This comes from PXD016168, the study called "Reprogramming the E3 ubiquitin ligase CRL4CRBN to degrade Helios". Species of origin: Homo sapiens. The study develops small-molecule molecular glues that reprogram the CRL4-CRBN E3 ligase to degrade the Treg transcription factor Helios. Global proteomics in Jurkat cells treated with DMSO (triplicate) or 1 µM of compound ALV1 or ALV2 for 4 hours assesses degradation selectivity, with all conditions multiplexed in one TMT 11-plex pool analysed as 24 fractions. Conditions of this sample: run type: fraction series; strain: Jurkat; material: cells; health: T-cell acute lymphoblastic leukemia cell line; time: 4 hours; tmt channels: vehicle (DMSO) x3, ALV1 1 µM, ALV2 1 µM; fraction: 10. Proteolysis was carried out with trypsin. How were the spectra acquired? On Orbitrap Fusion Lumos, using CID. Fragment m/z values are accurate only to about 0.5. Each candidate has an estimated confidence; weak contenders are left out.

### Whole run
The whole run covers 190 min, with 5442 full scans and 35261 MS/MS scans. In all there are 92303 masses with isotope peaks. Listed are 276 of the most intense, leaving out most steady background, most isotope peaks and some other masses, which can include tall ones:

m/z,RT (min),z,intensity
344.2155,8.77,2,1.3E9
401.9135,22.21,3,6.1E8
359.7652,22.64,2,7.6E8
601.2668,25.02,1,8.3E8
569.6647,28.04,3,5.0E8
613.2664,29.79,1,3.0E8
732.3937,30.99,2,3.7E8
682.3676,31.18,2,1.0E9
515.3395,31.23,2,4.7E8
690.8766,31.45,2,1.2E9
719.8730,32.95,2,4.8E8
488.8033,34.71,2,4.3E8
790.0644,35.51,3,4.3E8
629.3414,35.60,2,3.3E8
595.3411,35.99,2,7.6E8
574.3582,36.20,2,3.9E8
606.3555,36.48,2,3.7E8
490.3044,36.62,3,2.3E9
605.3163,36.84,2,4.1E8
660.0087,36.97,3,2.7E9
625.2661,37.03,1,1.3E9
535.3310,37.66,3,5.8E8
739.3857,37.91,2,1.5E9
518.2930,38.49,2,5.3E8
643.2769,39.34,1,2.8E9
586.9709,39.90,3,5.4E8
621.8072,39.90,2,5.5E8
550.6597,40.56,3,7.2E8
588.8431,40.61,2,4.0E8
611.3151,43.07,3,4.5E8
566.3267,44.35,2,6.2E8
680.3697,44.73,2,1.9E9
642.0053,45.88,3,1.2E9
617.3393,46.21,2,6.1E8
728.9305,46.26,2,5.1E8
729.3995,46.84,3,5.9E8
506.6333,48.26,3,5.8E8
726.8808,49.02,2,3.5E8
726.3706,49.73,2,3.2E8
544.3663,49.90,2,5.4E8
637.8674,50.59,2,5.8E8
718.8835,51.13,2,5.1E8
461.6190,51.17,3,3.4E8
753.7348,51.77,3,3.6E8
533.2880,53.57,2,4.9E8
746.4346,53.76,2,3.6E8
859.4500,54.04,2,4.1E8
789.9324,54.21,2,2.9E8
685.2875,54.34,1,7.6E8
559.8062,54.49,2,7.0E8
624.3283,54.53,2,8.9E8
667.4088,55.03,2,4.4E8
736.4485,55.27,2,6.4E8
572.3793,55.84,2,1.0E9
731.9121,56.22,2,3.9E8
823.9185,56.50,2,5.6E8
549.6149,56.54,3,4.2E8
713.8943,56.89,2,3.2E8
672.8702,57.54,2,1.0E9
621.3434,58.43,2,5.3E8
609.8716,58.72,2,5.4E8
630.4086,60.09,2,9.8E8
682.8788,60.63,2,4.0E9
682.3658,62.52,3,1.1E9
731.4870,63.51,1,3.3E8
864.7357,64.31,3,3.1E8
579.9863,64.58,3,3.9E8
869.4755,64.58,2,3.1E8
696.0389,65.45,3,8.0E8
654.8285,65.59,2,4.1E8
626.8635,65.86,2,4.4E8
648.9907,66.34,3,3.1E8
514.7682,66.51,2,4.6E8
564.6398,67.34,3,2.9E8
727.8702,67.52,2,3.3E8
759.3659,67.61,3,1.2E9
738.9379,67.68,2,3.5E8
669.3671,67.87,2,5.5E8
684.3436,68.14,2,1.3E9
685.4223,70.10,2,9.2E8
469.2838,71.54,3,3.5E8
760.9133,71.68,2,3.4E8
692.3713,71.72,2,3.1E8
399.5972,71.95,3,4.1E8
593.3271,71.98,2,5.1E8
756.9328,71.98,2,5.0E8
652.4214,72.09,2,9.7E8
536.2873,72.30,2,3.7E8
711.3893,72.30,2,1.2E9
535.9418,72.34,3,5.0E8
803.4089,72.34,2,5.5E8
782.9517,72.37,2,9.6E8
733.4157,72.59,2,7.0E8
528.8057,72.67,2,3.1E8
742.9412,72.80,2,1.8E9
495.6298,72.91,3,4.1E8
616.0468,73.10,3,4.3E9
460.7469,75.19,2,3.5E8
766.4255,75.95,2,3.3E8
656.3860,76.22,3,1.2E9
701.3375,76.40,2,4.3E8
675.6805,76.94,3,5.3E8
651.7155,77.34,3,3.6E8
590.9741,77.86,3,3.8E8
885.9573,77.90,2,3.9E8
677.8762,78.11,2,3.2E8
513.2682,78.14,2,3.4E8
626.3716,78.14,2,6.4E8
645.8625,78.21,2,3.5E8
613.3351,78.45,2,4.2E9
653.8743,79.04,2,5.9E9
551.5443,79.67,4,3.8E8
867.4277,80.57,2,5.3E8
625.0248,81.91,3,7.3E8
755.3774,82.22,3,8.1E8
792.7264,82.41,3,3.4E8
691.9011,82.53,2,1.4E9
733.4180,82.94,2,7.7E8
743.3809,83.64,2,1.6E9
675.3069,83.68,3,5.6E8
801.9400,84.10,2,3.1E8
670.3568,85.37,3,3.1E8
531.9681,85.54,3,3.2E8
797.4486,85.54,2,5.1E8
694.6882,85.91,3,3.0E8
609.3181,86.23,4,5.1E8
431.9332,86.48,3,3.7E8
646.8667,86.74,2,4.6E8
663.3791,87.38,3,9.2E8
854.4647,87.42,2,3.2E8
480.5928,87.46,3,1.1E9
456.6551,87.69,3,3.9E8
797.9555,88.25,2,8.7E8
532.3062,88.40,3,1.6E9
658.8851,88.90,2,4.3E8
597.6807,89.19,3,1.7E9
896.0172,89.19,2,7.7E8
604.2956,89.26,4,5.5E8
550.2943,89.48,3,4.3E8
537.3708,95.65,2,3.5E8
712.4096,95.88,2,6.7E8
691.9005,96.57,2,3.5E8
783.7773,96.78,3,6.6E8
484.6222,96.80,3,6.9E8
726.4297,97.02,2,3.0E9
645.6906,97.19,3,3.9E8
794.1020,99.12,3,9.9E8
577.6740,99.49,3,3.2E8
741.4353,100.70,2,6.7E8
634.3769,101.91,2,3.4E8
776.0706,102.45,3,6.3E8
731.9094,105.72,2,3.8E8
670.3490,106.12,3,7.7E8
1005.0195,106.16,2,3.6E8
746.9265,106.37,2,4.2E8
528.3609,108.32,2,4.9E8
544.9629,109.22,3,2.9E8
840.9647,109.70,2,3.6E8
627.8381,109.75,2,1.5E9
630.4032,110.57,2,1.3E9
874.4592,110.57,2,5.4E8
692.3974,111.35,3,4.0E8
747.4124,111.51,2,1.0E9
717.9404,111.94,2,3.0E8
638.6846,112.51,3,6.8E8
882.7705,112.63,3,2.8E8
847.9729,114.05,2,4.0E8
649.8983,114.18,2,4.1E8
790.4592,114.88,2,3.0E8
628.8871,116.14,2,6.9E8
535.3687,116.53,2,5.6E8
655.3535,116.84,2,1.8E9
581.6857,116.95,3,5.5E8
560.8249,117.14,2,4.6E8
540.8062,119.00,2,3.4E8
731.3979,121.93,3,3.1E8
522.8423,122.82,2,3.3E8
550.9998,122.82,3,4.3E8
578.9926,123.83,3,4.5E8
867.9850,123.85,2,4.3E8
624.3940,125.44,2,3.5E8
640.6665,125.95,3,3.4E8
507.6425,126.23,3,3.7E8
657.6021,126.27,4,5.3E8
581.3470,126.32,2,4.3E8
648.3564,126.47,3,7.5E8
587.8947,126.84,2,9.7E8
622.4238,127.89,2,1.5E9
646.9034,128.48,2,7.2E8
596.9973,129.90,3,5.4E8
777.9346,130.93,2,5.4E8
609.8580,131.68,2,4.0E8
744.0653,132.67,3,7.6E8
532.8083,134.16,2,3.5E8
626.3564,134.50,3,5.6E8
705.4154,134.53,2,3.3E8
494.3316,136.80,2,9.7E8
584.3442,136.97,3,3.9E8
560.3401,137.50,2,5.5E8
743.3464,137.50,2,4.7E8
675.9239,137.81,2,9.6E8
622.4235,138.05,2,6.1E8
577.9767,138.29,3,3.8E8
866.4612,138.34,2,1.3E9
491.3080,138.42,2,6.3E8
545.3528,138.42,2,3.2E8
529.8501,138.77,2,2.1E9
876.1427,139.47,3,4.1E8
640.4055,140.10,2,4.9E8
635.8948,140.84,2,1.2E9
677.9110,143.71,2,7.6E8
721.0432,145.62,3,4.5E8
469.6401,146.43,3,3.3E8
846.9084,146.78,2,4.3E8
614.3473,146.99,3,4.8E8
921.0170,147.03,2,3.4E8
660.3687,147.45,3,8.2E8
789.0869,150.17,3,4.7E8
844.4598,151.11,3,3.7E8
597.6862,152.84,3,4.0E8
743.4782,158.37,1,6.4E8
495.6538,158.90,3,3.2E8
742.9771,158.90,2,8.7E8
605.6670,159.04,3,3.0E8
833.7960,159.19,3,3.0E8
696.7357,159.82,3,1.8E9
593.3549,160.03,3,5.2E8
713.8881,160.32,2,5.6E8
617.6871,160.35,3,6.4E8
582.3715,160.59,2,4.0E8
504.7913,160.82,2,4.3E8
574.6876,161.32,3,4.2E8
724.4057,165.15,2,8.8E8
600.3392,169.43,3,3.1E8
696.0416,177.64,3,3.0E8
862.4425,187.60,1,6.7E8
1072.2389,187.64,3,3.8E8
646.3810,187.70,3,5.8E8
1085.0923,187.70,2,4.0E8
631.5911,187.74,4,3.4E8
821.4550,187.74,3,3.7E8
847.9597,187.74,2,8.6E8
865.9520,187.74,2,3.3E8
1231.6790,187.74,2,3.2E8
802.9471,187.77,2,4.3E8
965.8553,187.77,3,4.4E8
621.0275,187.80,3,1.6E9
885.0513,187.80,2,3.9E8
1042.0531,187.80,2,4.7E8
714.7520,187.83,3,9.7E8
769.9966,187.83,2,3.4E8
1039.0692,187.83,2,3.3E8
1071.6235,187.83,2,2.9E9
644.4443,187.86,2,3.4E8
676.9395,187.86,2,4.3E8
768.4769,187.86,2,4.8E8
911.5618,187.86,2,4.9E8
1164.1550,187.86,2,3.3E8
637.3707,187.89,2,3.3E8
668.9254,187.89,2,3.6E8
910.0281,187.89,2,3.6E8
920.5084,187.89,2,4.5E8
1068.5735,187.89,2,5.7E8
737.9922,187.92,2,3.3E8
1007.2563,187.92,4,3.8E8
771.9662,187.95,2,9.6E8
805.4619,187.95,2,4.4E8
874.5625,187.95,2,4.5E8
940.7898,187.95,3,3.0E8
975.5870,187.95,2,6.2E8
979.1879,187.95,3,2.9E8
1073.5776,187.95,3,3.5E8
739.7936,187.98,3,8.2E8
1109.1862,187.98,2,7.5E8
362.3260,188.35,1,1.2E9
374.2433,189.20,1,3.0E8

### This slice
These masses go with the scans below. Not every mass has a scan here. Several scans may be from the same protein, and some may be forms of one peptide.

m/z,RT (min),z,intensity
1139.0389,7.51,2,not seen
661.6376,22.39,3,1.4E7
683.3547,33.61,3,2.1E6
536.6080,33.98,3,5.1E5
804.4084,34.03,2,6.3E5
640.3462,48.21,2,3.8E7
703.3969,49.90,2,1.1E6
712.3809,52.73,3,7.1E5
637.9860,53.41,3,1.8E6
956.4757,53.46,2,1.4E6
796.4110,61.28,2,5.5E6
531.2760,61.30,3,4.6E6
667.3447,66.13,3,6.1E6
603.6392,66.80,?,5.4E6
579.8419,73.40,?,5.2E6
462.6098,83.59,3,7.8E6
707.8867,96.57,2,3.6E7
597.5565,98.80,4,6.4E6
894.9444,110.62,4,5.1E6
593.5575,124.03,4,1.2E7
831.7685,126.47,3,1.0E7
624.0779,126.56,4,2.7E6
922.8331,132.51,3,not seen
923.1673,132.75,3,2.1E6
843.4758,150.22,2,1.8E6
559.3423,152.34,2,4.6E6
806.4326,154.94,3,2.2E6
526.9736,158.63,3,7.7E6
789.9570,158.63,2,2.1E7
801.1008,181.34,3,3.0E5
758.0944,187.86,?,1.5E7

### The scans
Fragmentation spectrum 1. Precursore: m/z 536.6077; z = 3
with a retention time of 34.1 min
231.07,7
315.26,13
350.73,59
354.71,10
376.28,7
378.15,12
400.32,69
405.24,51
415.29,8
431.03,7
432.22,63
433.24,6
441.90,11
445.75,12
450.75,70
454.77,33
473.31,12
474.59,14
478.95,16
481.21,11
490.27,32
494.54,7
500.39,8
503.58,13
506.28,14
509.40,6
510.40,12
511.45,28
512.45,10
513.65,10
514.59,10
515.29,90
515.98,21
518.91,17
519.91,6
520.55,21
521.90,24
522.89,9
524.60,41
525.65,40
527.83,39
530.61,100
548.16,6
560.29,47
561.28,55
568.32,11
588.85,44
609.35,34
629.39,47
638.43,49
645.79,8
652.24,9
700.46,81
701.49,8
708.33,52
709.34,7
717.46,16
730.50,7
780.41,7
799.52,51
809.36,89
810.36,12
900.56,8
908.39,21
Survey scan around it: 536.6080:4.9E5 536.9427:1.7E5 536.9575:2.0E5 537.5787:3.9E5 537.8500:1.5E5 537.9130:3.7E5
Sequence: (+229.16)-SGVGVAVTM(+15.99)EPC(+57.02)R
Assignment confidence: 99%
Source protein: Kelch-like ECH-associated protein 1 (KEAP1, Q14145)
Ions assigned: 432.22 [y3 +PC(+57.02)R] | 561.28 [y4 +E] | 708.33 [y5 +M(+15.99)] | 354.71 [y5++] | 809.36 [y6 +T] | 405.24 [y6++] | 908.39 [y7 +V] | 454.77 [y7++] | 490.27 [y8++ +A] | 568.32 [y10++ +GV] | 473.31 [b3 +(+229.16)-SGV] | 629.39 [b5 +GV] | 700.46 [b6 +A] | 350.73 [b6++] | 799.52 [b7 +V] | 400.32 [b7++] | 900.56 [b8 +T] | 450.75 [b8++] | 524.60 [b9++ +M(+15.99)] | 588.85 [b10++ +E] | 717.46 [b12++ +PC(+57.02)] | 445.75 [y7-H2O++] | 481.21 [y8-H2O++] | 441.90 [b8-H2O++] | 515.29 [b9-H2O++] | 530.61 [precursor-H2O+++] | 433.24 [y3 M+1] | 701.49 [b6 M+1] | 709.34 [y5 M+1] | 810.36 [y6 M+1]

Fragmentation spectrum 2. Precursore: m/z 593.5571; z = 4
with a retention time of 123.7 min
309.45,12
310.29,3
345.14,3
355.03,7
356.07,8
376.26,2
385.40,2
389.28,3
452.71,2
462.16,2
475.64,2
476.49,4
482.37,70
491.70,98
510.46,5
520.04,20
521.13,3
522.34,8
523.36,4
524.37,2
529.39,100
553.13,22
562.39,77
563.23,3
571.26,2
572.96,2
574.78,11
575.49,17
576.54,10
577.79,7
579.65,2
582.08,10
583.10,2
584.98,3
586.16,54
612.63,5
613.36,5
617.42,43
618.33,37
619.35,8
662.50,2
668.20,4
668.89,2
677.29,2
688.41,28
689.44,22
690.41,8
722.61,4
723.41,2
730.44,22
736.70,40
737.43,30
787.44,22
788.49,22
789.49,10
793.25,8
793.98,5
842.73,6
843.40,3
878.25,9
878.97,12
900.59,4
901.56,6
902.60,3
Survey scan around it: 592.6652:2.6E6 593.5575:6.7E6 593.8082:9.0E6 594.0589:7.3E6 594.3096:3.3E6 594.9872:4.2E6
Sequence: (+229.16)-YEPERDEWHLVAPMLTR
Assignment confidence: 99%
Source protein: Kelch-like ECH-associated protein 1 (KEAP1, Q14145)
Ions assigned: 389.28 [y3 +LTR] | 617.42 [y5 +PM] | 309.45 [y5++] | 688.41 [y6 +A] | 787.44 [y7 +V] | 900.59 [y8 +L] | 522.34 [b2 +(+229.16)-YE] | 574.78 [b7++] | 736.70 [b9++ +WH] | 793.25 [b10++ +L] | 562.39 [b11+++ +V] | 878.25 [b12++ +A] | 730.44 [b4-H2O]

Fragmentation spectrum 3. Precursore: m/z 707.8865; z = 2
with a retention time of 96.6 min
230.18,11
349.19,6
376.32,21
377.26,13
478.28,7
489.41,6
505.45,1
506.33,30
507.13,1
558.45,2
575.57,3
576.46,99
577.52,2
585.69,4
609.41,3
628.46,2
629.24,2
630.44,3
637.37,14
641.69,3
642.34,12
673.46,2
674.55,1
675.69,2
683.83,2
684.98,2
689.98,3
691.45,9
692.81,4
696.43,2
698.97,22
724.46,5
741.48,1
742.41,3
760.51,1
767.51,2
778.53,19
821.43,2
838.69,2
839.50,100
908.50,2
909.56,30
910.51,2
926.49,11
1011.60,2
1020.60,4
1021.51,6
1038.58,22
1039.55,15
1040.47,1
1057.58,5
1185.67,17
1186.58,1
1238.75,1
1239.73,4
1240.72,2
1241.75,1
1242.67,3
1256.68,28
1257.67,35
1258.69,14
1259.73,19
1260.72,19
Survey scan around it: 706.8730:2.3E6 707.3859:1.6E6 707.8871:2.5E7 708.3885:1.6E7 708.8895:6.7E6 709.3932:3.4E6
Sequence: (+229.16)-FEMSDSLK(+229.16)
Assignment confidence: 99%
Source protein: Bromodomain-containing protein 8 (BRD8, Q9H0E9)
Ions assigned: 376.32 [y1 +K(+229.16)] | 489.41 [y2 +L] | 576.46 [y3 +S] | 691.45 [y4 +D] | 778.53 [y5 +S] | 909.56 [y6 +M] | 1038.58 [y7 +E] | 377.26 [b1 +(+229.16)-F] | 506.33 [b2 +E] | 637.37 [b3 +M] | 724.46 [b4 +S] | 839.50 [b5 +D] | 926.49 [b6 +S] | 1039.55 [b7 +L] | 673.46 [y4-H2O] | 760.51 [y5-H2O] | 1020.60 [y7-H2O] | 821.43 [b5-H2O] | 908.50 [b6-H2O] | 349.19 [a1] | 478.28 [a2] | 609.41 [a3] | 1011.60 [a7] | 698.97 [precursor-H2O++] | 507.13 [b2 M+1] | 577.52 [y3 M+1] | 910.51 [y6 M+1] | 1040.47 [b7 M+1]

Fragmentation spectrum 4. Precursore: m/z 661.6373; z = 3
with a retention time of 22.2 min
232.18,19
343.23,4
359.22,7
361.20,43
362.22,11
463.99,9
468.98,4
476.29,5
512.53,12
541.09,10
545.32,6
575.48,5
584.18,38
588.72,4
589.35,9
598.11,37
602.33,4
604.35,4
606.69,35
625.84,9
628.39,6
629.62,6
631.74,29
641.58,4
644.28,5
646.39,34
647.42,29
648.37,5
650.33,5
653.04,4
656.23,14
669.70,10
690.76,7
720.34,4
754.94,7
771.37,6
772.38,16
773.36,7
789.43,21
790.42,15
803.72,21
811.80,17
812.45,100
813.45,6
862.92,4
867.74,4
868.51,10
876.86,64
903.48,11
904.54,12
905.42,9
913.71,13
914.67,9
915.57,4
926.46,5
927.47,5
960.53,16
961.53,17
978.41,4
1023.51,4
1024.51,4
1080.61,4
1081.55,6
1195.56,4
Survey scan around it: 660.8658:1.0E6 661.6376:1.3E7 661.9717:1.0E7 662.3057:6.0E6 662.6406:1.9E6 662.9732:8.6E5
Sequence: (+229.16)-EWTPC(+57.02)GPHQGQDEGR
Assignment confidence: 99%
Source protein: Sterile alpha motif domain-containing protein 1 (SAMD1, Q6SPF0)
Ions assigned: 232.18 [y2 +GR] | 361.20 [y3 +E] | 476.29 [y4 +D] | 604.35 [y5 +Q] | 789.43 [y7 +QG] | 926.46 [y8 +H] | 463.99 [y8++] | 1023.51 [y9 +P] | 512.53 [y9++] | 1080.61 [y10 +G] | 541.09 [y10++] | 669.70 [y12++ +PC(+57.02)] | 359.22 [b1 +(+229.16)-E] | 545.32 [b2 +W] | 646.39 [b3 +T] | 903.48 [b5 +PC(+57.02)] | 960.53 [b6 +G] | 598.11 [b8++ +PH] | 811.80 [b12++] | 876.86 [b13++ +E] | 343.23 [y3-H2O] | 644.28 [y6-NH3] | 771.37 [y7-H2O] | 772.38 [y7-NH3] | 628.39 [b3-H2O] | 362.22 [y3 M+1] | 773.36 [y7-NH3 M+1]

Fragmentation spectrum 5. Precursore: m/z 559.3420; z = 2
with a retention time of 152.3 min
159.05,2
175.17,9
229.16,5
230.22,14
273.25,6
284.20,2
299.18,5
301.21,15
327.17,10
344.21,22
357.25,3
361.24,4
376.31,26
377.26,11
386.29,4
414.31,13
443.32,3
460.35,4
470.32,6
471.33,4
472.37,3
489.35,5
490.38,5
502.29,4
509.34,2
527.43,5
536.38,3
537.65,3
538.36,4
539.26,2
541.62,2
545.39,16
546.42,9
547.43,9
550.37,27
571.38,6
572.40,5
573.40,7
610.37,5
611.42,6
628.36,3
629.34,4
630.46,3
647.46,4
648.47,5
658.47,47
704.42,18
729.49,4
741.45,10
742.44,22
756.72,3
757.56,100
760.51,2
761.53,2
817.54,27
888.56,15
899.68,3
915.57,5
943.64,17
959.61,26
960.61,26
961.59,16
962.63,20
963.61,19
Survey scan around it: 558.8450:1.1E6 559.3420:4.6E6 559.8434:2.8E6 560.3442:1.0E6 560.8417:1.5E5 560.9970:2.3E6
Sequence: (+229.16)-AIMLVWR
Assignment confidence: 99%
Source protein: Bromodomain-containing protein 8 (BRD8, Q9H0E9)
Ions assigned: 175.17 [y1 +R] | 361.24 [y2 +W] | 460.35 [y3 +V] | 573.40 [y4 +L] | 704.42 [y5 +M] | 817.54 [y6 +I] | 301.21 [b1 +(+229.16)-A] | 414.31 [b2 +I] | 545.39 [b3 +M] | 658.47 [b4 +L] | 757.56 [b5 +V] | 943.64 [b6 +W] | 344.21 [y2-NH3] | 443.32 [y3-NH3] | 527.43 [b3-H2O] | 273.25 [a1] | 386.29 [a2] | 915.57 [a6] | 550.37 [precursor-H2O++] | 159.05 [imm W]

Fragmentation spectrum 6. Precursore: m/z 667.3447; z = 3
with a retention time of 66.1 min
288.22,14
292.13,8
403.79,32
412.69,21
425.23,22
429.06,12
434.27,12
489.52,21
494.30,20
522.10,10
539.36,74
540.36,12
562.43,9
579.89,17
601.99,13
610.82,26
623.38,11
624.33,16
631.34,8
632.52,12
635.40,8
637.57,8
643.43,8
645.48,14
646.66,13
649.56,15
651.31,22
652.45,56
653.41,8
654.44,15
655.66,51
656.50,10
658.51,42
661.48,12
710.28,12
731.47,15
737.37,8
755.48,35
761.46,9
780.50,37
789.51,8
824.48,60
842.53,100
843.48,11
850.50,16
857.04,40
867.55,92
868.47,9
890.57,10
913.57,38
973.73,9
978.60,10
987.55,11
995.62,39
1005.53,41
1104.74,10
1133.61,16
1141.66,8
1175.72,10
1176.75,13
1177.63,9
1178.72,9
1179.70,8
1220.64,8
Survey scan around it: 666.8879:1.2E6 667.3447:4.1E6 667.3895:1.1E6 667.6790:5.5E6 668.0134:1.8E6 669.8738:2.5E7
Sequence: (+229.16)-FYGGTSYQSQINHIR
Assignment confidence: 99%
Source protein: ATP-dependent RNA helicase DDX50 (DDX50, Q9BQ39)
Ions assigned: 288.22 [y2 +IR] | 425.23 [y3 +H] | 539.36 [y4 +N] | 652.45 [y5 +I] | 780.50 [y6 +Q] | 867.55 [y7 +S] | 434.27 [y7++] | 995.62 [y8 +Q] | 579.89 [y9++ +Y] | 623.38 [y10++ +S] | 654.44 [b4] | 755.48 [b5 +T] | 842.53 [b6 +S] | 1005.53 [b7 +Y] | 1133.61 [b8 +Q] | 1220.64 [b9 +S] | 610.82 [b9++] | 857.04 [b13++] | 913.57 [b14++ +I] | 635.40 [y5-NH3] | 850.50 [y7-NH3] | 978.60 [y8-NH3] | 489.52 [y8-H2O++] | 1141.66 [y9-NH3] | 737.37 [b5-H2O] | 824.48 [b6-H2O] | 987.55 [b7-H2O] | 494.30 [b7-H2O++] | 601.99 [b9-H2O++] | 661.48 [precursor-H2O+++] | 653.41 [y5 M+1] | 843.48 [b6 M+1] | 868.47 [y7 M+1]

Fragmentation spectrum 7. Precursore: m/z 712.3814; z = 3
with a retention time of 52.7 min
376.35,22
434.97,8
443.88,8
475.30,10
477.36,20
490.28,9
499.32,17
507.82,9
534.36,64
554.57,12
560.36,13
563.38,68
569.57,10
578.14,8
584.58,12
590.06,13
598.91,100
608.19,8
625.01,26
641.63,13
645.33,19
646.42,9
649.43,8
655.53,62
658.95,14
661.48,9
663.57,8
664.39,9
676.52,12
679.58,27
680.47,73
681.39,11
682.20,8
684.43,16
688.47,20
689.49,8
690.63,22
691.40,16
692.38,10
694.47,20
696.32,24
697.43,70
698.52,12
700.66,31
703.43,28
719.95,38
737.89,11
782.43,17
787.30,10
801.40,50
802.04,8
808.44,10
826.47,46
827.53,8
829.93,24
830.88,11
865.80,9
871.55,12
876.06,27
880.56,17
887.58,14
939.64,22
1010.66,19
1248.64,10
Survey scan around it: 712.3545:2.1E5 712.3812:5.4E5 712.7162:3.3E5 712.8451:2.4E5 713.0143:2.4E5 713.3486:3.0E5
Sequence: unknown

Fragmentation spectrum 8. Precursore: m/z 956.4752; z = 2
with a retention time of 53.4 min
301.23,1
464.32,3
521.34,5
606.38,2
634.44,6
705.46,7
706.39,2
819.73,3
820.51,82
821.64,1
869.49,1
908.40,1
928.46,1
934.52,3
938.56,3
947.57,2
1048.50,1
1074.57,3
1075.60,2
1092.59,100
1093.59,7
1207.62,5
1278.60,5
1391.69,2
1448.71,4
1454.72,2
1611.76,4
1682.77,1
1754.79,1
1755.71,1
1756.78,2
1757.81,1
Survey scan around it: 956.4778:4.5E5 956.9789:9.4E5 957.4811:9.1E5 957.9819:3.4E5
Sequence: (+229.16)-AYGLADPSTTGQMSGAR
Assignment confidence: 99%
Source protein: Nuclear receptor coactivator 3 (NCOA3, Q9Y6Q9)
Ions assigned: 706.39 [y7] | 1092.59 [y11] | 1207.62 [y12 +D] | 1278.60 [y13 +A] | 1448.71 [y15 +GL] | 1611.76 [y16 +Y] | 301.23 [b1 +(+229.16)-A] | 464.32 [b2 +Y] | 634.44 [b4 +GL] | 705.46 [b5 +A] | 820.51 [b6 +D] | 1074.57 [y11-H2O] | 606.38 [a4] | 821.64 [b6 M+1] | 1093.59 [y11 M+1]

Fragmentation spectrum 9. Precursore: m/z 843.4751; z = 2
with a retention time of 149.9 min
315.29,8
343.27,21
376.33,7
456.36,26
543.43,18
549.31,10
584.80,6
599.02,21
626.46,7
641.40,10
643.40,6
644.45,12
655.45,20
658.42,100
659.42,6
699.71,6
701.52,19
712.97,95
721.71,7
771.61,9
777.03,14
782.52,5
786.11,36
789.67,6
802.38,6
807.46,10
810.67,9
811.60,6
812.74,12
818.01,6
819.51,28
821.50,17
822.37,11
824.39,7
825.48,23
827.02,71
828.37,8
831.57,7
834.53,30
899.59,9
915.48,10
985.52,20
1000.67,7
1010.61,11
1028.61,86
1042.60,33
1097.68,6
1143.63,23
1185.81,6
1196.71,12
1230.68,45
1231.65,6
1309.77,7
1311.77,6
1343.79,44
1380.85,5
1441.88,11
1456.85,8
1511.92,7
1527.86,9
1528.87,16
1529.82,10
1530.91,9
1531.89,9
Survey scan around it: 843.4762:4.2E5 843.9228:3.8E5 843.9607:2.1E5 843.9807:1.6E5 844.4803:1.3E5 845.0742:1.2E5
Sequence: (+229.16)-LLSTGPTEPWSIR
Assignment confidence: 99%
Source protein: Bromodomain-containing protein 8 (BRD8, Q9H0E9)
Ions assigned: 658.42 [y5] | 985.52 [y8 +PTE] | 1042.60 [y9 +G] | 1143.63 [y10 +T] | 1230.68 [y11 +S] | 1343.79 [y12 +L] | 343.27 [b1 +(+229.16)-L] | 456.36 [b2 +L] | 543.43 [b3 +S] | 644.45 [b4 +T] | 701.52 [b5 +G] | 899.59 [b7 +PT] | 1028.61 [b8 +E] | 1311.77 [b10 +PW] | 1511.92 [b12 +SI] | 641.40 [y5-NH3] | 626.46 [b4-H2O] | 1010.61 [b8-H2O] | 1380.85 [b11-H2O] | 315.29 [a1] | 1000.67 [a8] | 1097.68 [a9] | 834.53 [precursor-H2O++] | 659.42 [y5 M+1] | 1231.65 [y11 M+1]

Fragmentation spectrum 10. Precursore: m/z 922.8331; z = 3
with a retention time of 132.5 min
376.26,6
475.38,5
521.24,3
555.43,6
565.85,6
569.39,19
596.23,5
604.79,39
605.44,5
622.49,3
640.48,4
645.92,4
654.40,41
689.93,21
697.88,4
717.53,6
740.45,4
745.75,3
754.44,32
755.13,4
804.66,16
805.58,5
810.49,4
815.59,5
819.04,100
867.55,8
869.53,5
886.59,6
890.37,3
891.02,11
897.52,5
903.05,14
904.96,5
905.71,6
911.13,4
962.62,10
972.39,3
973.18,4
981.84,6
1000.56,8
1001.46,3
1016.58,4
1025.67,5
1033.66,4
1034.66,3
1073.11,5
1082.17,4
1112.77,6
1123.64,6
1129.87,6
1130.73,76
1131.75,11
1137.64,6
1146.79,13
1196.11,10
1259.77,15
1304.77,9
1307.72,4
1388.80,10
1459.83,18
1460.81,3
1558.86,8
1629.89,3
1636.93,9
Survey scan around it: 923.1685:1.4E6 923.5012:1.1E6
Sequence: (+229.16)-AWQSLANHAVAEEPAGTSLEVK(+229.16)
Assignment confidence: 99%
Source protein: Peroxisome assembly protein 26 (PEX26, Q7Z412)
Ions assigned: 376.26 [y1 +K(+229.16)] | 475.38 [y2 +V] | 717.53 [y4 +LE] | 804.66 [y5 +S] | 905.71 [y6 +T] | 962.62 [y7 +G] | 1033.66 [y8 +A] | 1130.73 [y9 +P] | 565.85 [y9++] | 1259.77 [y10 +E] | 1388.80 [y11 +E] | 1459.83 [y12 +A] | 1558.86 [y13 +V] | 1629.89 [y14 +A] | 886.59 [b6] | 1000.56 [b7 +N] | 1137.64 [b8 +H] | 569.39 [b8++] | 604.79 [b9++ +A] | 1307.72 [b10 +V] | 654.40 [b10++] | 689.93 [b11++ +A] | 754.44 [b12++ +E] | 1636.93 [b13 +E] | 819.04 [b13++] | 867.55 [b14++ +P] | 903.05 [b15++ +A] | 1025.67 [b18++ +GTS] | 1082.17 [b19++ +L] | 1146.79 [b20++ +E] | 1196.11 [b21++ +V] | 1112.77 [y9-H2O] | 869.53 [b6-NH3] | 973.18 [b17-H2O++] | 1073.11 [b19-H2O++] | 805.58 [y5 M+1] | 1001.46 [b7 M+1] | 1034.66 [y8 M+1] | 1131.75 [y9 M+1] | 1460.81 [y12 M+1]

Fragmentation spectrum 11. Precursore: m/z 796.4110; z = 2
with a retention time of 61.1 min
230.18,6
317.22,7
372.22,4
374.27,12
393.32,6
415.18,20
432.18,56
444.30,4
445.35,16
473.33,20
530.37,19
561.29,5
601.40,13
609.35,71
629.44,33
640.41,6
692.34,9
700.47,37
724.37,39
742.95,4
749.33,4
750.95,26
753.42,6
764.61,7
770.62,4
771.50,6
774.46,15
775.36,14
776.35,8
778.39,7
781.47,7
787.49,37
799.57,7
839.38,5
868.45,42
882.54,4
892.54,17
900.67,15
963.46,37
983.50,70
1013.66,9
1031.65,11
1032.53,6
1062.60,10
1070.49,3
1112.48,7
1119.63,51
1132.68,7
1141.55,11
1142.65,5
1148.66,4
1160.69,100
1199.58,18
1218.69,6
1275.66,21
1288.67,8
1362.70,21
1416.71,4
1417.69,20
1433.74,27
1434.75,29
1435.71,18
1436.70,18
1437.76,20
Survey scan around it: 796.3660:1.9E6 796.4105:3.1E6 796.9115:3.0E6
Compared with scan 1, the neutral mass is about 15.99 Da lighter. Shared peaks include that scan's b3, b5, b6, b7, b8, y3 and y4. Moved by the same mass: that scan's y5 to 692.34, y7 to 892.54.
Sequence: (+229.16)-SGVGVAVTMEPC(+57.02)R
Assignment confidence: 99%
Source protein: Kelch-like ECH-associated protein 1 (KEAP1, Q14145)
Ions assigned: 432.18 [y3 +PC(+57.02)R] | 561.29 [y4 +E] | 692.34 [y5 +M] | 892.54 [y7 +VT] | 963.46 [y8 +A] | 1062.60 [y9 +V] | 1119.63 [y10 +G] | 1218.69 [y11 +V] | 1275.66 [y12 +G] | 374.27 [b2 +(+229.16)-SG] | 473.33 [b3 +V] | 530.37 [b4 +G] | 629.44 [b5 +V] | 700.47 [b6 +A] | 799.57 [b7 +V] | 900.67 [b8 +T] | 1031.65 [b9 +M] | 1160.69 [b10 +E] | 1417.69 [b12 +PC(+57.02)] | 415.18 [y3-NH3] | 781.47 [b7-H2O] | 882.54 [b8-H2O] | 1013.66 [b9-H2O] | 445.35 [a3] | 601.40 [a5] | 771.50 [a7] | 1132.68 [a10] | 787.49 [precursor-H2O++] | 1032.53 [b9 M+1]

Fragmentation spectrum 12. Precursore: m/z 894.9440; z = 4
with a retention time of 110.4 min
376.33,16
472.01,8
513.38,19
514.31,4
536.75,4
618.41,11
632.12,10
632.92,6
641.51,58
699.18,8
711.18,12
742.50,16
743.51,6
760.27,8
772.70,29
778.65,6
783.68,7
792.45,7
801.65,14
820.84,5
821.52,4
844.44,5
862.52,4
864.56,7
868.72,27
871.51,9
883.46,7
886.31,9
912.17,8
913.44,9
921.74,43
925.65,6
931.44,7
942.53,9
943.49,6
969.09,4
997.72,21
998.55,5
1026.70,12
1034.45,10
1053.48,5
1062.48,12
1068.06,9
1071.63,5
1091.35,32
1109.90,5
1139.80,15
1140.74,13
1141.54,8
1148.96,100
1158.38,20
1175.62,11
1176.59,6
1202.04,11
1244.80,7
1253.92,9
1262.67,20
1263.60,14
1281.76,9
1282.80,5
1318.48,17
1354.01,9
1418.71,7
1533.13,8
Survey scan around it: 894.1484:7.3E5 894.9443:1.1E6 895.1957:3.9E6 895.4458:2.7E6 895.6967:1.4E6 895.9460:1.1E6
Sequence: (+229.16)-TEASPESMLSPSHGSNPIEDPLEAETQHK(+229.16)
Assignment confidence: 99%
Source protein: Bromodomain-containing protein 8 (BRD8, Q9H0E9)
Ions assigned: 376.33 [y1 +K(+229.16)] | 513.38 [y2 +H] | 641.51 [y3 +Q] | 742.50 [y4 +T] | 871.51 [y5 +E] | 942.53 [y6 +A] | 472.01 [y6++] | 1071.63 [y7 +E] | 1281.76 [y9 +PL] | 699.18 [y10++ +D] | 868.72 [y13++ +PIE] | 969.09 [y15++ +SN] | 997.72 [y16++ +G] | 711.18 [y17+++ +H] | 1109.90 [y18++ +S] | 1158.38 [y19++ +P] | 772.70 [y19+++] | 1202.04 [y20++ +S] | 801.65 [y20+++] | 618.41 [b4] | 844.44 [b6 +PE] | 931.44 [b7 +S] | 1062.48 [b8 +M] | 1175.62 [b9 +L] | 1262.67 [b10 +S] | 792.45 [b13++ +PSH] | 820.84 [b14++ +G] | 864.56 [b15++ +S] | 921.74 [b16++ +N] | 1026.70 [b18++ +PI] | 1091.35 [b19++ +E] | 1148.96 [b20++ +D] | 1253.92 [b22++ +PL] | 1318.48 [b23++ +E] | 1354.01 [b24++ +A] | 1068.06 [b28+++] | 1139.80 [b20-H2O++] | 514.31 [y2 M+1] | 743.51 [y4 M+1] | 943.49 [y6 M+1] | 1176.59 [b9 M+1] | 1263.60 [b10 M+1] | 1282.80 [y9 M+1]

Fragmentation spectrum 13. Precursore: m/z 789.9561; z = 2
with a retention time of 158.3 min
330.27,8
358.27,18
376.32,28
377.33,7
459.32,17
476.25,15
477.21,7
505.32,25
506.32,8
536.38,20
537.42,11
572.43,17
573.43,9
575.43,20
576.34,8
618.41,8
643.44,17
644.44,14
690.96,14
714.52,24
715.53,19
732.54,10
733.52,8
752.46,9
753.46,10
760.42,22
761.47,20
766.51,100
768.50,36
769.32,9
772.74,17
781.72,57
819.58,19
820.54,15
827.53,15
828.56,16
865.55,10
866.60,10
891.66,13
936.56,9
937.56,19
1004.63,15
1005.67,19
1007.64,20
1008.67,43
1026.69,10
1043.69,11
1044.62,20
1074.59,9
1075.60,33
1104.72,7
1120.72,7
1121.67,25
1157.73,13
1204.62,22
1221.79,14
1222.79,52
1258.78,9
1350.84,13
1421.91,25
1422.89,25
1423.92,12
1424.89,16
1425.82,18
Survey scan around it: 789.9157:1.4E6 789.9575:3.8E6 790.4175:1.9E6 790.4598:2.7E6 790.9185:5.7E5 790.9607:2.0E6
Sequence: (+229.16)-QTIAAISELTFR
Assignment confidence: 99%
Source protein: Centromere protein S (CENPS, Q8N2Z9)
Ions assigned: 536.38 [y4] | 752.46 [y6 +SE] | 865.55 [y7 +I] | 936.56 [y8 +A] | 1007.64 [y9 +A] | 1120.72 [y10 +I] | 1221.79 [y11 +T] | 358.27 [b1 +(+229.16)-Q] | 459.32 [b2 +T] | 572.43 [b3 +I] | 643.44 [b4 +A] | 714.52 [b5 +A] | 827.53 [b6 +I] | 1043.69 [b8 +SE] | 1026.69 [b8-NH3] | 330.27 [a1]

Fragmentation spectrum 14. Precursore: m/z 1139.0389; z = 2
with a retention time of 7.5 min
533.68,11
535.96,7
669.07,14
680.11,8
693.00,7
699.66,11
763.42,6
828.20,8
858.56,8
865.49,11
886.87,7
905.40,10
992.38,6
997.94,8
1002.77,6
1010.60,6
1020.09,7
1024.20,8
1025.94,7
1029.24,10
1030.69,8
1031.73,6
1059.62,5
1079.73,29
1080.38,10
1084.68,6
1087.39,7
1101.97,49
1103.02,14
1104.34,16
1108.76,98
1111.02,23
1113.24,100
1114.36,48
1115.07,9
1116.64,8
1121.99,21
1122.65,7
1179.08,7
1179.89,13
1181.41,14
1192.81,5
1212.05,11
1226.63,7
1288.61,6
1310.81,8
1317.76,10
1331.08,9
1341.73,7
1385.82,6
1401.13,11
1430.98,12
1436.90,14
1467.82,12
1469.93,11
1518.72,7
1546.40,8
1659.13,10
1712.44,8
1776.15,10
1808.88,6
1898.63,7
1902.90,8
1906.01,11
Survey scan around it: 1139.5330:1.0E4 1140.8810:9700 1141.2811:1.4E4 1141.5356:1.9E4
Sequence: no confident match

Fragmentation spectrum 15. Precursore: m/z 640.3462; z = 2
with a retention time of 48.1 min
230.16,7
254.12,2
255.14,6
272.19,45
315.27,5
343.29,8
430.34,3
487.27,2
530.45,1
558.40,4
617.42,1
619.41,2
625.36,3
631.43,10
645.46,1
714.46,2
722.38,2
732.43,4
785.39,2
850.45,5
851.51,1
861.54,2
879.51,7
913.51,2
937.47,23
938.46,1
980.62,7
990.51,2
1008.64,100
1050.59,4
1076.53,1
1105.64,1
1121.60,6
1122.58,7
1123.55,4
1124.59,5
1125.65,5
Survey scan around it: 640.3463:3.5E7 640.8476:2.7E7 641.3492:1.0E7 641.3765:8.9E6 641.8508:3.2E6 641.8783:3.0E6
Sequence: (+229.16)-ISGASSFEPR
Assignment confidence: 99%
Source protein: ATP-dependent RNA helicase DDX50 (DDX50, Q9BQ39)
Ions assigned: 272.19 [y2 +PR] | 722.38 [y6] | 850.45 [y8 +GA] | 937.47 [y9 +S] | 343.29 [b1 +(+229.16)-I] | 430.34 [b2 +S] | 558.40 [b4 +GA] | 645.46 [b5 +S] | 732.43 [b6 +S] | 879.51 [b7 +F] | 1008.64 [b8 +E] | 1105.64 [b9 +P] | 255.14 [y2-NH3] | 714.46 [b6-H2O] | 861.54 [b7-H2O] | 990.51 [b8-H2O] | 315.27 [a1] | 980.62 [a8] | 631.43 [precursor-H2O++] | 938.46 [y9 M+1]

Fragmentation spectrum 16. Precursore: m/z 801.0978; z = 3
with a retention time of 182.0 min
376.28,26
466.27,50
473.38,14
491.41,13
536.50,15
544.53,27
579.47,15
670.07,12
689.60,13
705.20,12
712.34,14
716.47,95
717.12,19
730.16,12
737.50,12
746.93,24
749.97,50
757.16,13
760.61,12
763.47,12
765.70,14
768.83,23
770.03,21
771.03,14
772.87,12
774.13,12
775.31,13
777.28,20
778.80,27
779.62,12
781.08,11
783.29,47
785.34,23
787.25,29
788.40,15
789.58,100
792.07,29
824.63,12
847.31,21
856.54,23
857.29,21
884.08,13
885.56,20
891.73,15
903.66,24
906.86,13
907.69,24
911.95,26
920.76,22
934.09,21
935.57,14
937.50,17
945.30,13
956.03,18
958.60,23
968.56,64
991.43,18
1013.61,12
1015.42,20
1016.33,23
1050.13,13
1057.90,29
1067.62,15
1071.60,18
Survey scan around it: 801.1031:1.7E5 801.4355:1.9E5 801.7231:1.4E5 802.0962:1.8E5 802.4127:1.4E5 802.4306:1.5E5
Sequence: (+229.16)-MVGGGGVGGGLLENANPLIYQR
Assignment confidence: 99%
Source protein: Cytosolic iron-sulfur assembly component 2B (CIAO2B, Q9Y3D0)
Ions assigned: 466.27 [y3 +YQR] | 579.47 [y4 +I] | 789.58 [y6 +PL] | 903.66 [y7 +N] | 958.60 [b10] | 536.50 [b11++ +L] | 749.97 [b15++] | 968.56 [b19++] | 1050.13 [b20++ +Y] | 1071.60 [b11 or y9-NH3]

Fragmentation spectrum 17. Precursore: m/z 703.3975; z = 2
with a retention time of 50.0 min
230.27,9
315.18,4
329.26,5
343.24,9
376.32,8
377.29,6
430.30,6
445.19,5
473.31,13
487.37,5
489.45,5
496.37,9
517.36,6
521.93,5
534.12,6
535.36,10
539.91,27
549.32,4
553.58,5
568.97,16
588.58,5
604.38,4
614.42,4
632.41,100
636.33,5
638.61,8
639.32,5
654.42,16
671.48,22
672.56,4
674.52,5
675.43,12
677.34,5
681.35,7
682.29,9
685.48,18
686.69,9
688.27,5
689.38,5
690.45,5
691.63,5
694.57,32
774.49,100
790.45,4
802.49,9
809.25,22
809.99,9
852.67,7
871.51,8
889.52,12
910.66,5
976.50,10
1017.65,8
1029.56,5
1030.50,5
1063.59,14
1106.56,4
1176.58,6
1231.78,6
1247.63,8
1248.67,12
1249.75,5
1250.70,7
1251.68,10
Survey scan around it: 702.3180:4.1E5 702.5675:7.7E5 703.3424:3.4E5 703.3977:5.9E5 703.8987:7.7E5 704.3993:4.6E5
Sequence: (+229.16)-LSSN(+0.98)AVSQITR
Assignment confidence: 99%
Source protein: ATP-dependent RNA helicase DDX50 (DDX50, Q9BQ39)
Ions assigned: 774.49 [y7] | 976.50 [y9 +SN(+0.98)] | 1063.59 [y10 +S] | 343.24 [b1 +(+229.16)-L] | 430.30 [b2 +S] | 632.41 [b4 +SN(+0.98)] | 802.49 [b6 +AV] | 1017.65 [b8 +SQ] | 1231.78 [b10 +IT] | 614.42 [b4-H2O] | 489.45 [a3] | 675.43 [a5] | 685.48 [y6-H2O or b5-H2O] | 889.52 [y8 or b7] | 694.57 [precursor-H2O++]

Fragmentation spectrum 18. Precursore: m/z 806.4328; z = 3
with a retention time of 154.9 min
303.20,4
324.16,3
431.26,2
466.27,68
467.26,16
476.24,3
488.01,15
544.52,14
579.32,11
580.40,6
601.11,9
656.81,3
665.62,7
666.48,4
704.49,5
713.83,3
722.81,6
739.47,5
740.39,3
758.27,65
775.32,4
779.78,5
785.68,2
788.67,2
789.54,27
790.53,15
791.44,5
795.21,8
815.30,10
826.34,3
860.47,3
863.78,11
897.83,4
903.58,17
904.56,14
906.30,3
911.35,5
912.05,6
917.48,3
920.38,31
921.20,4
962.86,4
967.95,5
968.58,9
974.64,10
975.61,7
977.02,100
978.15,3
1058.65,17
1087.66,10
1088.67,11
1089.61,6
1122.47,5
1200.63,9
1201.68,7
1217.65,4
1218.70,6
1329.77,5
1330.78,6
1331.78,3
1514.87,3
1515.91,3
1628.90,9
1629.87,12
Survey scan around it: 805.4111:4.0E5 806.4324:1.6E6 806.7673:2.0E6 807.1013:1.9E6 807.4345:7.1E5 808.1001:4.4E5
Compared with scan 16, this peptide measures about 16.01 Da heavier. Recurring here: scan 16's y3, y4, y6 and y7. Moved by the same mass, divided by the ion's charge: scan 16's b11++ to 544.52, b15++ to 758.27, b19++ to 977.02.
Sequence: (+229.16)-M(+15.99)VGGGGVGGGLLENANPLIYQR
Assignment confidence: 99%
Source protein: Cytosolic iron-sulfur assembly component 2B (CIAO2B, Q9Y3D0)
Ions assigned: 303.20 [y2 +QR] | 466.27 [y3 +Y] | 579.32 [y4 +I] | 789.54 [y6 +PL] | 903.58 [y7 +N] | 974.64 [y8 +A] | 1088.67 [y9 +N] | 1217.65 [y10 +E] | 1330.78 [y11 +L] | 779.78 [y14++ +GGL] | 476.24 [b2 +(+229.16)-M(+15.99)V] | 704.49 [b6] | 860.47 [b8 +VG] | 917.48 [b9 +G] | 1087.66 [b11 +GL] | 544.52 [b11++] | 601.11 [b12++ +L] | 1329.77 [b13 +E] | 665.62 [b13++] | 1514.87 [b15 +NA] | 758.27 [b15++] | 1628.90 [b16 +N] | 815.30 [b16++] | 863.78 [b17++ +P] | 920.38 [b18++ +L] | 977.02 [b19++ +I] | 488.01 [y8++ or b10++] | 1200.63 [y10-NH3 or b12] | 467.26 [y3 M+1] | 790.53 [y6 M+1] | 975.61 [y8 M+1] | 1089.61 [y9 M+1] | 1331.78 [y11 M+1] | 1515.91 [b15 M+1]

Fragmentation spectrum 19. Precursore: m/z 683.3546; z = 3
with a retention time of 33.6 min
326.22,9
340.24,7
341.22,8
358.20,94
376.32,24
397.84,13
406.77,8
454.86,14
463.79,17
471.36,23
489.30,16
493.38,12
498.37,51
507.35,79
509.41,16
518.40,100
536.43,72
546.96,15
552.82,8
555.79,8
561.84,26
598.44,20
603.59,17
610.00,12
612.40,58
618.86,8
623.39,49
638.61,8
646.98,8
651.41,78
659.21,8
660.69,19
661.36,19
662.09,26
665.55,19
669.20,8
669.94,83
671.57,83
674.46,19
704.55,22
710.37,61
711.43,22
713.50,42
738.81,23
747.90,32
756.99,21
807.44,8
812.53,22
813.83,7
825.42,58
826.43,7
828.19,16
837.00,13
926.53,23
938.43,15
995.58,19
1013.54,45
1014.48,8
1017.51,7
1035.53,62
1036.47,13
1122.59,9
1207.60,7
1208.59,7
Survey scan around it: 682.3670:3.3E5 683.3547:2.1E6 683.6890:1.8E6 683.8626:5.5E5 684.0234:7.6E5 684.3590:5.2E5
Sequence: (+229.16)-GHSSLTNSPLDSSC(+57.02)K(+229.16)
Assignment confidence: 99%
Source protein: Nuclear receptor coactivator 3 (NCOA3, Q9Y6Q9)
Ions assigned: 376.32 [y1 +K(+229.16)] | 536.43 [y2 +C(+57.02)] | 623.39 [y3 +S] | 710.37 [y4 +S] | 825.42 [y5 +D] | 938.43 [y6 +L] | 1035.53 [y7 +P] | 518.40 [y7++] | 1122.59 [y8 +S] | 561.84 [y8++] | 618.86 [y9++ +N] | 598.44 [b4] | 812.53 [b6 +LT] | 406.77 [b6++] | 926.53 [b7 +N] | 463.79 [b7++] | 1013.54 [b8 +S] | 507.35 [b8++] | 555.79 [b9++ +P] | 612.40 [b10++ +L] | 713.50 [b12++ +DS] | 756.99 [b13++ +S] | 837.00 [b14++ +C(+57.02)] | 358.20 [y1-H2O] | 807.44 [y5-H2O] | 1017.51 [y7-H2O] | 509.41 [y7-H2O++] | 552.82 [y8-H2O++] | 610.00 [y9-H2O++] | 493.38 [b3-H2O] | 454.86 [b7-H2O++] | 995.58 [b8-H2O] | 498.37 [b8-H2O++] | 546.96 [b9-H2O++] | 603.59 [b10-H2O++] | 704.55 [b12-H2O++] | 747.90 [b13-H2O++] | 826.43 [y5 M+1] | 1014.48 [b8 M+1] | 1036.47 [y7 M+1]

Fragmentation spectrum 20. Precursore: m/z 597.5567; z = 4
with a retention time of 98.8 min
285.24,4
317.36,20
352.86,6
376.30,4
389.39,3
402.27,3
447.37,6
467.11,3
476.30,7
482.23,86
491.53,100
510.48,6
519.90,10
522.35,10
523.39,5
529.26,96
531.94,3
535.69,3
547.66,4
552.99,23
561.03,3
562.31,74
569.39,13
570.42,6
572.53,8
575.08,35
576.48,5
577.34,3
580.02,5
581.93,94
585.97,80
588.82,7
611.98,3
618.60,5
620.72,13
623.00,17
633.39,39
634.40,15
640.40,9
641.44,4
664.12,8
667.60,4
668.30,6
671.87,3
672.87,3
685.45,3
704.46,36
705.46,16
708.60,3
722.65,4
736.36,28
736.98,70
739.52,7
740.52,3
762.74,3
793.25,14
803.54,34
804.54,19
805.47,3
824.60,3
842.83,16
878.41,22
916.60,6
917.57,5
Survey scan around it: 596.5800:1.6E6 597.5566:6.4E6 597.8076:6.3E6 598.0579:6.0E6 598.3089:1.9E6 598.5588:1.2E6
Against scan 2, this peptide measures about 16.00 Da heavier. The peaks in common include scan 2's b2, b7++, b9++, b10++, b11+++, b12++ and y3. Shifted by that mass, divided by the ion's charge: that scan's y5 to 633.39, y5++ to 317.36, y6 to 704.46, y7 to 803.54, y8 to 916.60.
Sequence: (+229.16)-YEPERDEWHLVAPM(+15.99)LTR
Assignment confidence: 99%
Source protein: Kelch-like ECH-associated protein 1 (KEAP1, Q14145)
Ions assigned: 389.39 [y3 +LTR] | 633.39 [y5 +PM(+15.99)] | 317.36 [y5++] | 704.46 [y6 +A] | 803.54 [y7 +V] | 916.60 [y8 +L] | 620.72 [y10++ +WH] | 623.00 [y15+++] | 522.35 [b2 +(+229.16)-YE] | 575.08 [b7++] | 736.36 [b9++ +WH] | 491.53 [b9+++] | 793.25 [b10++ +L] | 529.26 [b10+++] | 842.83 [b11++ +V] | 562.31 [b11+++] | 878.41 [b12++ +A] | 585.97 [b12+++] | 634.40 [y5 M+1] | 705.46 [y6 M+1] | 804.54 [y7 M+1]

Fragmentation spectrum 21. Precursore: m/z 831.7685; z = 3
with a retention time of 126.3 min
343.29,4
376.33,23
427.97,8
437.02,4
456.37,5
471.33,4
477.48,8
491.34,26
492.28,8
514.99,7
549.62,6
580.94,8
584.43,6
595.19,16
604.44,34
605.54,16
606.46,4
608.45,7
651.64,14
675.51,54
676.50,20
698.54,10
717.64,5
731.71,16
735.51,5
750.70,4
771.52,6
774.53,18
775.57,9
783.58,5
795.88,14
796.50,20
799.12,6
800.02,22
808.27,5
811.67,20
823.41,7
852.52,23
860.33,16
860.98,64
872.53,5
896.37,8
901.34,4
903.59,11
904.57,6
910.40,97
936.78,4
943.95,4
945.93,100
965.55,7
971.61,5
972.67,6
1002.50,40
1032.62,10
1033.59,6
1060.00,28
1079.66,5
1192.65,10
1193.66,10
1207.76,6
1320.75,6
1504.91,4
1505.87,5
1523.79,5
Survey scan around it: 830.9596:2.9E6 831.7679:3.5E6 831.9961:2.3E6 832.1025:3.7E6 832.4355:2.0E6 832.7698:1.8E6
Sequence: (+229.16)-AAVHYTVGC(+57.02)LC(+57.02)EEVALDK(+229.16)
Assignment confidence: 99%
Source protein: Centromere protein S (CENPS, Q8N2Z9)
Ions assigned: 376.33 [y1 +K(+229.16)] | 491.34 [y2 +D] | 604.44 [y3 +L] | 675.51 [y4 +A] | 774.53 [y5 +V] | 903.59 [y6 +E] | 1032.62 [y7 +E] | 1192.65 [y8 +C(+57.02)] | 811.67 [y12++] | 471.33 [b3 +(+229.16)-AAV] | 608.45 [b4 +H] | 771.52 [b5 +Y] | 872.53 [b6 +T] | 437.02 [b6++] | 971.61 [b7 +V] | 514.99 [b8++ +G] | 595.19 [b9++ +C(+57.02)] | 651.64 [b10++ +L] | 795.88 [b12++ +C(+57.02)E] | 860.33 [b13++ +E] | 910.40 [b14++ +V] | 945.93 [b15++ +A] | 1002.50 [b16++ +L] | 1060.00 [b17++ +D] | 427.97 [b6-H2O++] | 731.71 [b11++ or y17+++] | 492.28 [y2 M+1] | 605.54 [y3 M+1] | 676.50 [y4 M+1] | 775.57 [y5 M+1] | 904.57 [y6 M+1] | 1033.59 [y7 M+1]

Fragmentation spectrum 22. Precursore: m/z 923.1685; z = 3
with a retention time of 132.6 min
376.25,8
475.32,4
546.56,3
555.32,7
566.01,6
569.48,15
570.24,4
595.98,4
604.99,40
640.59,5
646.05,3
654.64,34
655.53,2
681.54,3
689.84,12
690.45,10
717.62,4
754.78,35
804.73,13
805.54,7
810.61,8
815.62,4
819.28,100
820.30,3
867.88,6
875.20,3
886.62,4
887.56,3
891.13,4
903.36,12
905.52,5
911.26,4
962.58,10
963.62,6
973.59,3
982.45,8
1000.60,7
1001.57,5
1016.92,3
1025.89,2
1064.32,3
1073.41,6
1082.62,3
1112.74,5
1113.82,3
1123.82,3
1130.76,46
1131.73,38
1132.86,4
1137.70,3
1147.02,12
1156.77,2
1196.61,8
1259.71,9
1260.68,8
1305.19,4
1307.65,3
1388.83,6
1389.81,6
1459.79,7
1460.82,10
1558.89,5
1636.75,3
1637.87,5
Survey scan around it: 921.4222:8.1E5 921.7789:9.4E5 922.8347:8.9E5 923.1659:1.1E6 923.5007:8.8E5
Sequence: (+229.16)-AWQSLANHAVAEEPAGTSLEVK(+229.16) at M+1
Assignment confidence: 60%
Alternatives: (+229.16)-AWQSLAN(+0.98)HAVAEEPAGTSLEVK(+229.16) (40%)
Source protein: Peroxisome assembly protein 26 (PEX26, Q7Z412)
Ions assigned, assuming the first: 376.25 [y1 +K(+229.16)] | 475.32 [y2 +V] | 717.62 [y4 +LE] | 804.73 [y5 +S] | 905.52 [y6 +T] | 962.58 [y7 +G] | 1130.76 [y9 +PA] | 566.01 [y9++] | 1259.71 [y10 +E] | 1388.83 [y11 +E] | 1459.79 [y12 +A] | 1558.89 [y13 +V] | 886.62 [b6] | 1000.60 [b7 +N] | 569.48 [b8++ +H] | 604.99 [b9++ +A] | 1307.65 [b10 +V] | 654.64 [b10++] | 689.84 [b11++ +A] | 754.78 [b12++ +E] | 1636.75 [b13 +E] | 819.28 [b13++] | 903.36 [b15++ +PA] | 1147.02 [b20++] | 1112.74 [y9-H2O] | 805.54 [y5 M+1] | 963.62 [y7 M+1] | 1001.57 [b7 M+1] | 1113.82 [y9-H2O M+1] | 1131.73 [y9 M+1] | 1260.68 [y10 M+1] | 1389.81 [y11 M+1]

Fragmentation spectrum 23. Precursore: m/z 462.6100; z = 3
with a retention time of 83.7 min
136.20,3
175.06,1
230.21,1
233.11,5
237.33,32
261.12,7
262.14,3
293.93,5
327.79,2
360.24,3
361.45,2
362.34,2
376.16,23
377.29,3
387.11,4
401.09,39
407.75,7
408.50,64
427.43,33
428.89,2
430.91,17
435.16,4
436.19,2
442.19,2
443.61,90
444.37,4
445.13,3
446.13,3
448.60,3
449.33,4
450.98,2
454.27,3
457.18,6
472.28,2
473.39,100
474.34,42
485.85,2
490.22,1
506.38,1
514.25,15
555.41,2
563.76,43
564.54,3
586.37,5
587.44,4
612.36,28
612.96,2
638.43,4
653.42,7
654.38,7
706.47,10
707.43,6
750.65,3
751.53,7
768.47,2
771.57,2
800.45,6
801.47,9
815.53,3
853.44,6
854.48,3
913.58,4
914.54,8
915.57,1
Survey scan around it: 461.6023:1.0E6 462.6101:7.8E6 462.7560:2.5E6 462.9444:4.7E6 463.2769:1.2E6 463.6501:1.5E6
Sequence: YPVGVHFLPK(+229.16)
Assignment confidence: 99%
Source protein: Adenosylhomocysteinase (AHCY, P23526)
Ions assigned: 473.39 [y2 +PK(+229.16)] | 237.33 [y2++] | 586.37 [y3 +L] | 514.25 [y7++] | 563.76 [y8++ +V] | 612.36 [y9++ +P] | 408.50 [y9+++] | 261.12 [b2 +YP] | 360.24 [b3 +V] | 653.42 [b6 +GVH] | 800.45 [b7 +F] | 401.09 [b7++] | 913.58 [b8 +L] | 233.11 [a2] | 376.16 [y8+++ or y1] | 474.34 [y2 M+1]

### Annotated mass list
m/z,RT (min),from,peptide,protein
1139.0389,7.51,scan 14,unknown,-
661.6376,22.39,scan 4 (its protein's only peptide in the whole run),(+229.16)-EWTPC(+57.02)GPHQGQDEGR,SAMD1 (rests on one peptide)
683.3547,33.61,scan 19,(+229.16)-GHSSLTNSPLDSSC(+57.02)K(+229.16),NCOA3
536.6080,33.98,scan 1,(+229.16)-SGVGVAVTM(+15.99)EPC(+57.02)R,KEAP1
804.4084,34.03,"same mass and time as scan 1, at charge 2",(+229.16)-SGVGVAVTM(+15.99)EPC(+57.02)R,KEAP1
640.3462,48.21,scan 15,(+229.16)-ISGASSFEPR,DDX50
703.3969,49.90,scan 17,(+229.16)-LSSN(+0.98)AVSQITR,DDX50
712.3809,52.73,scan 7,unknown,-
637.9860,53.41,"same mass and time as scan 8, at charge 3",(+229.16)-AYGLADPSTTGQMSGAR,NCOA3
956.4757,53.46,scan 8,(+229.16)-AYGLADPSTTGQMSGAR,NCOA3
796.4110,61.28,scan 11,(+229.16)-SGVGVAVTMEPC(+57.02)R,KEAP1
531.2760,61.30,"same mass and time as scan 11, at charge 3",(+229.16)-SGVGVAVTMEPC(+57.02)R,KEAP1
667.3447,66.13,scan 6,(+229.16)-FYGGTSYQSQINHIR,DDX50
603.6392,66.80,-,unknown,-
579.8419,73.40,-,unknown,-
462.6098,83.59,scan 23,YPVGVHFLPK(+229.16),AHCY
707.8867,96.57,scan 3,(+229.16)-FEMSDSLK(+229.16),BRD8
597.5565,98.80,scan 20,(+229.16)-YEPERDEWHLVAPM(+15.99)LTR,KEAP1
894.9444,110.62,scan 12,(+229.16)-TEASPESMLSPSHGSNPIEDPLEAETQHK(+229.16),BRD8
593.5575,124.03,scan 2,(+229.16)-YEPERDEWHLVAPMLTR,KEAP1
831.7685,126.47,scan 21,(+229.16)-AAVHYTVGC(+57.02)LC(+57.02)EEVALDK(+229.16),CENPS
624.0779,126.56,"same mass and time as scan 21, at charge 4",(+229.16)-AAVHYTVGC(+57.02)LC(+57.02)EEVALDK(+229.16),CENPS
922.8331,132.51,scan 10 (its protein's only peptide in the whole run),(+229.16)-AWQSLANHAVAEEPAGTSLEVK(+229.16),PEX26 (rests on one peptide)
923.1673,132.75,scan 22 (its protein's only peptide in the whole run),(+229.16)-AWQSLANHAVAEEPAGTSLEVK(+229.16) at M+1 (uncertain),PEX26 (rests on one peptide)
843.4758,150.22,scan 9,(+229.16)-LLSTGPTEPWSIR,BRD8
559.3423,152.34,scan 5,(+229.16)-AIMLVWR,BRD8
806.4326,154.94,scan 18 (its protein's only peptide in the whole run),(+229.16)-M(+15.99)VGGGGVGGGLLENANPLIYQR,CIAO2B (rests on one peptide)
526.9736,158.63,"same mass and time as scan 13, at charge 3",(+229.16)-QTIAAISELTFR,CENPS
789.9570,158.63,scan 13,(+229.16)-QTIAAISELTFR,CENPS
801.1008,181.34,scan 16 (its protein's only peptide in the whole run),(+229.16)-MVGGGGVGGGLLENANPLIYQR,CIAO2B (rests on one peptide)
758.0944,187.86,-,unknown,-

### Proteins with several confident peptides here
- Scans 1, 2, 11 and 20: 2 peptides of Kelch-like ECH-associated protein 1 (KEAP1, Q14145). These scans cover residues 443-459 and 602-614 of its 624 residues.
- Scans 3, 5, 9 and 12: 4 peptides of Bromodomain-containing protein 8 (BRD8, Q9H0E9). These scans cover residues 10-22, 576-612 and 715-721 of its 1235 residues.
- Scans 6, 15 and 17: 3 peptides of ATP-dependent RNA helicase DDX50 (DDX50, Q9BQ39). These scans cover residues 243-257, 569-578 and 612-622 of its 737 residues.
- Scans 8 and 19: 2 peptides of Nuclear receptor coactivator 3 (NCOA3, Q9Y6Q9). These scans cover residues 416-432 and 633-647 of its 1424 residues.
- Scans 13 and 21: 2 peptides of Centromere protein S (CENPS, Q8N2Z9). These scans cover residues 21-38 and 45-56 of its 138 residues.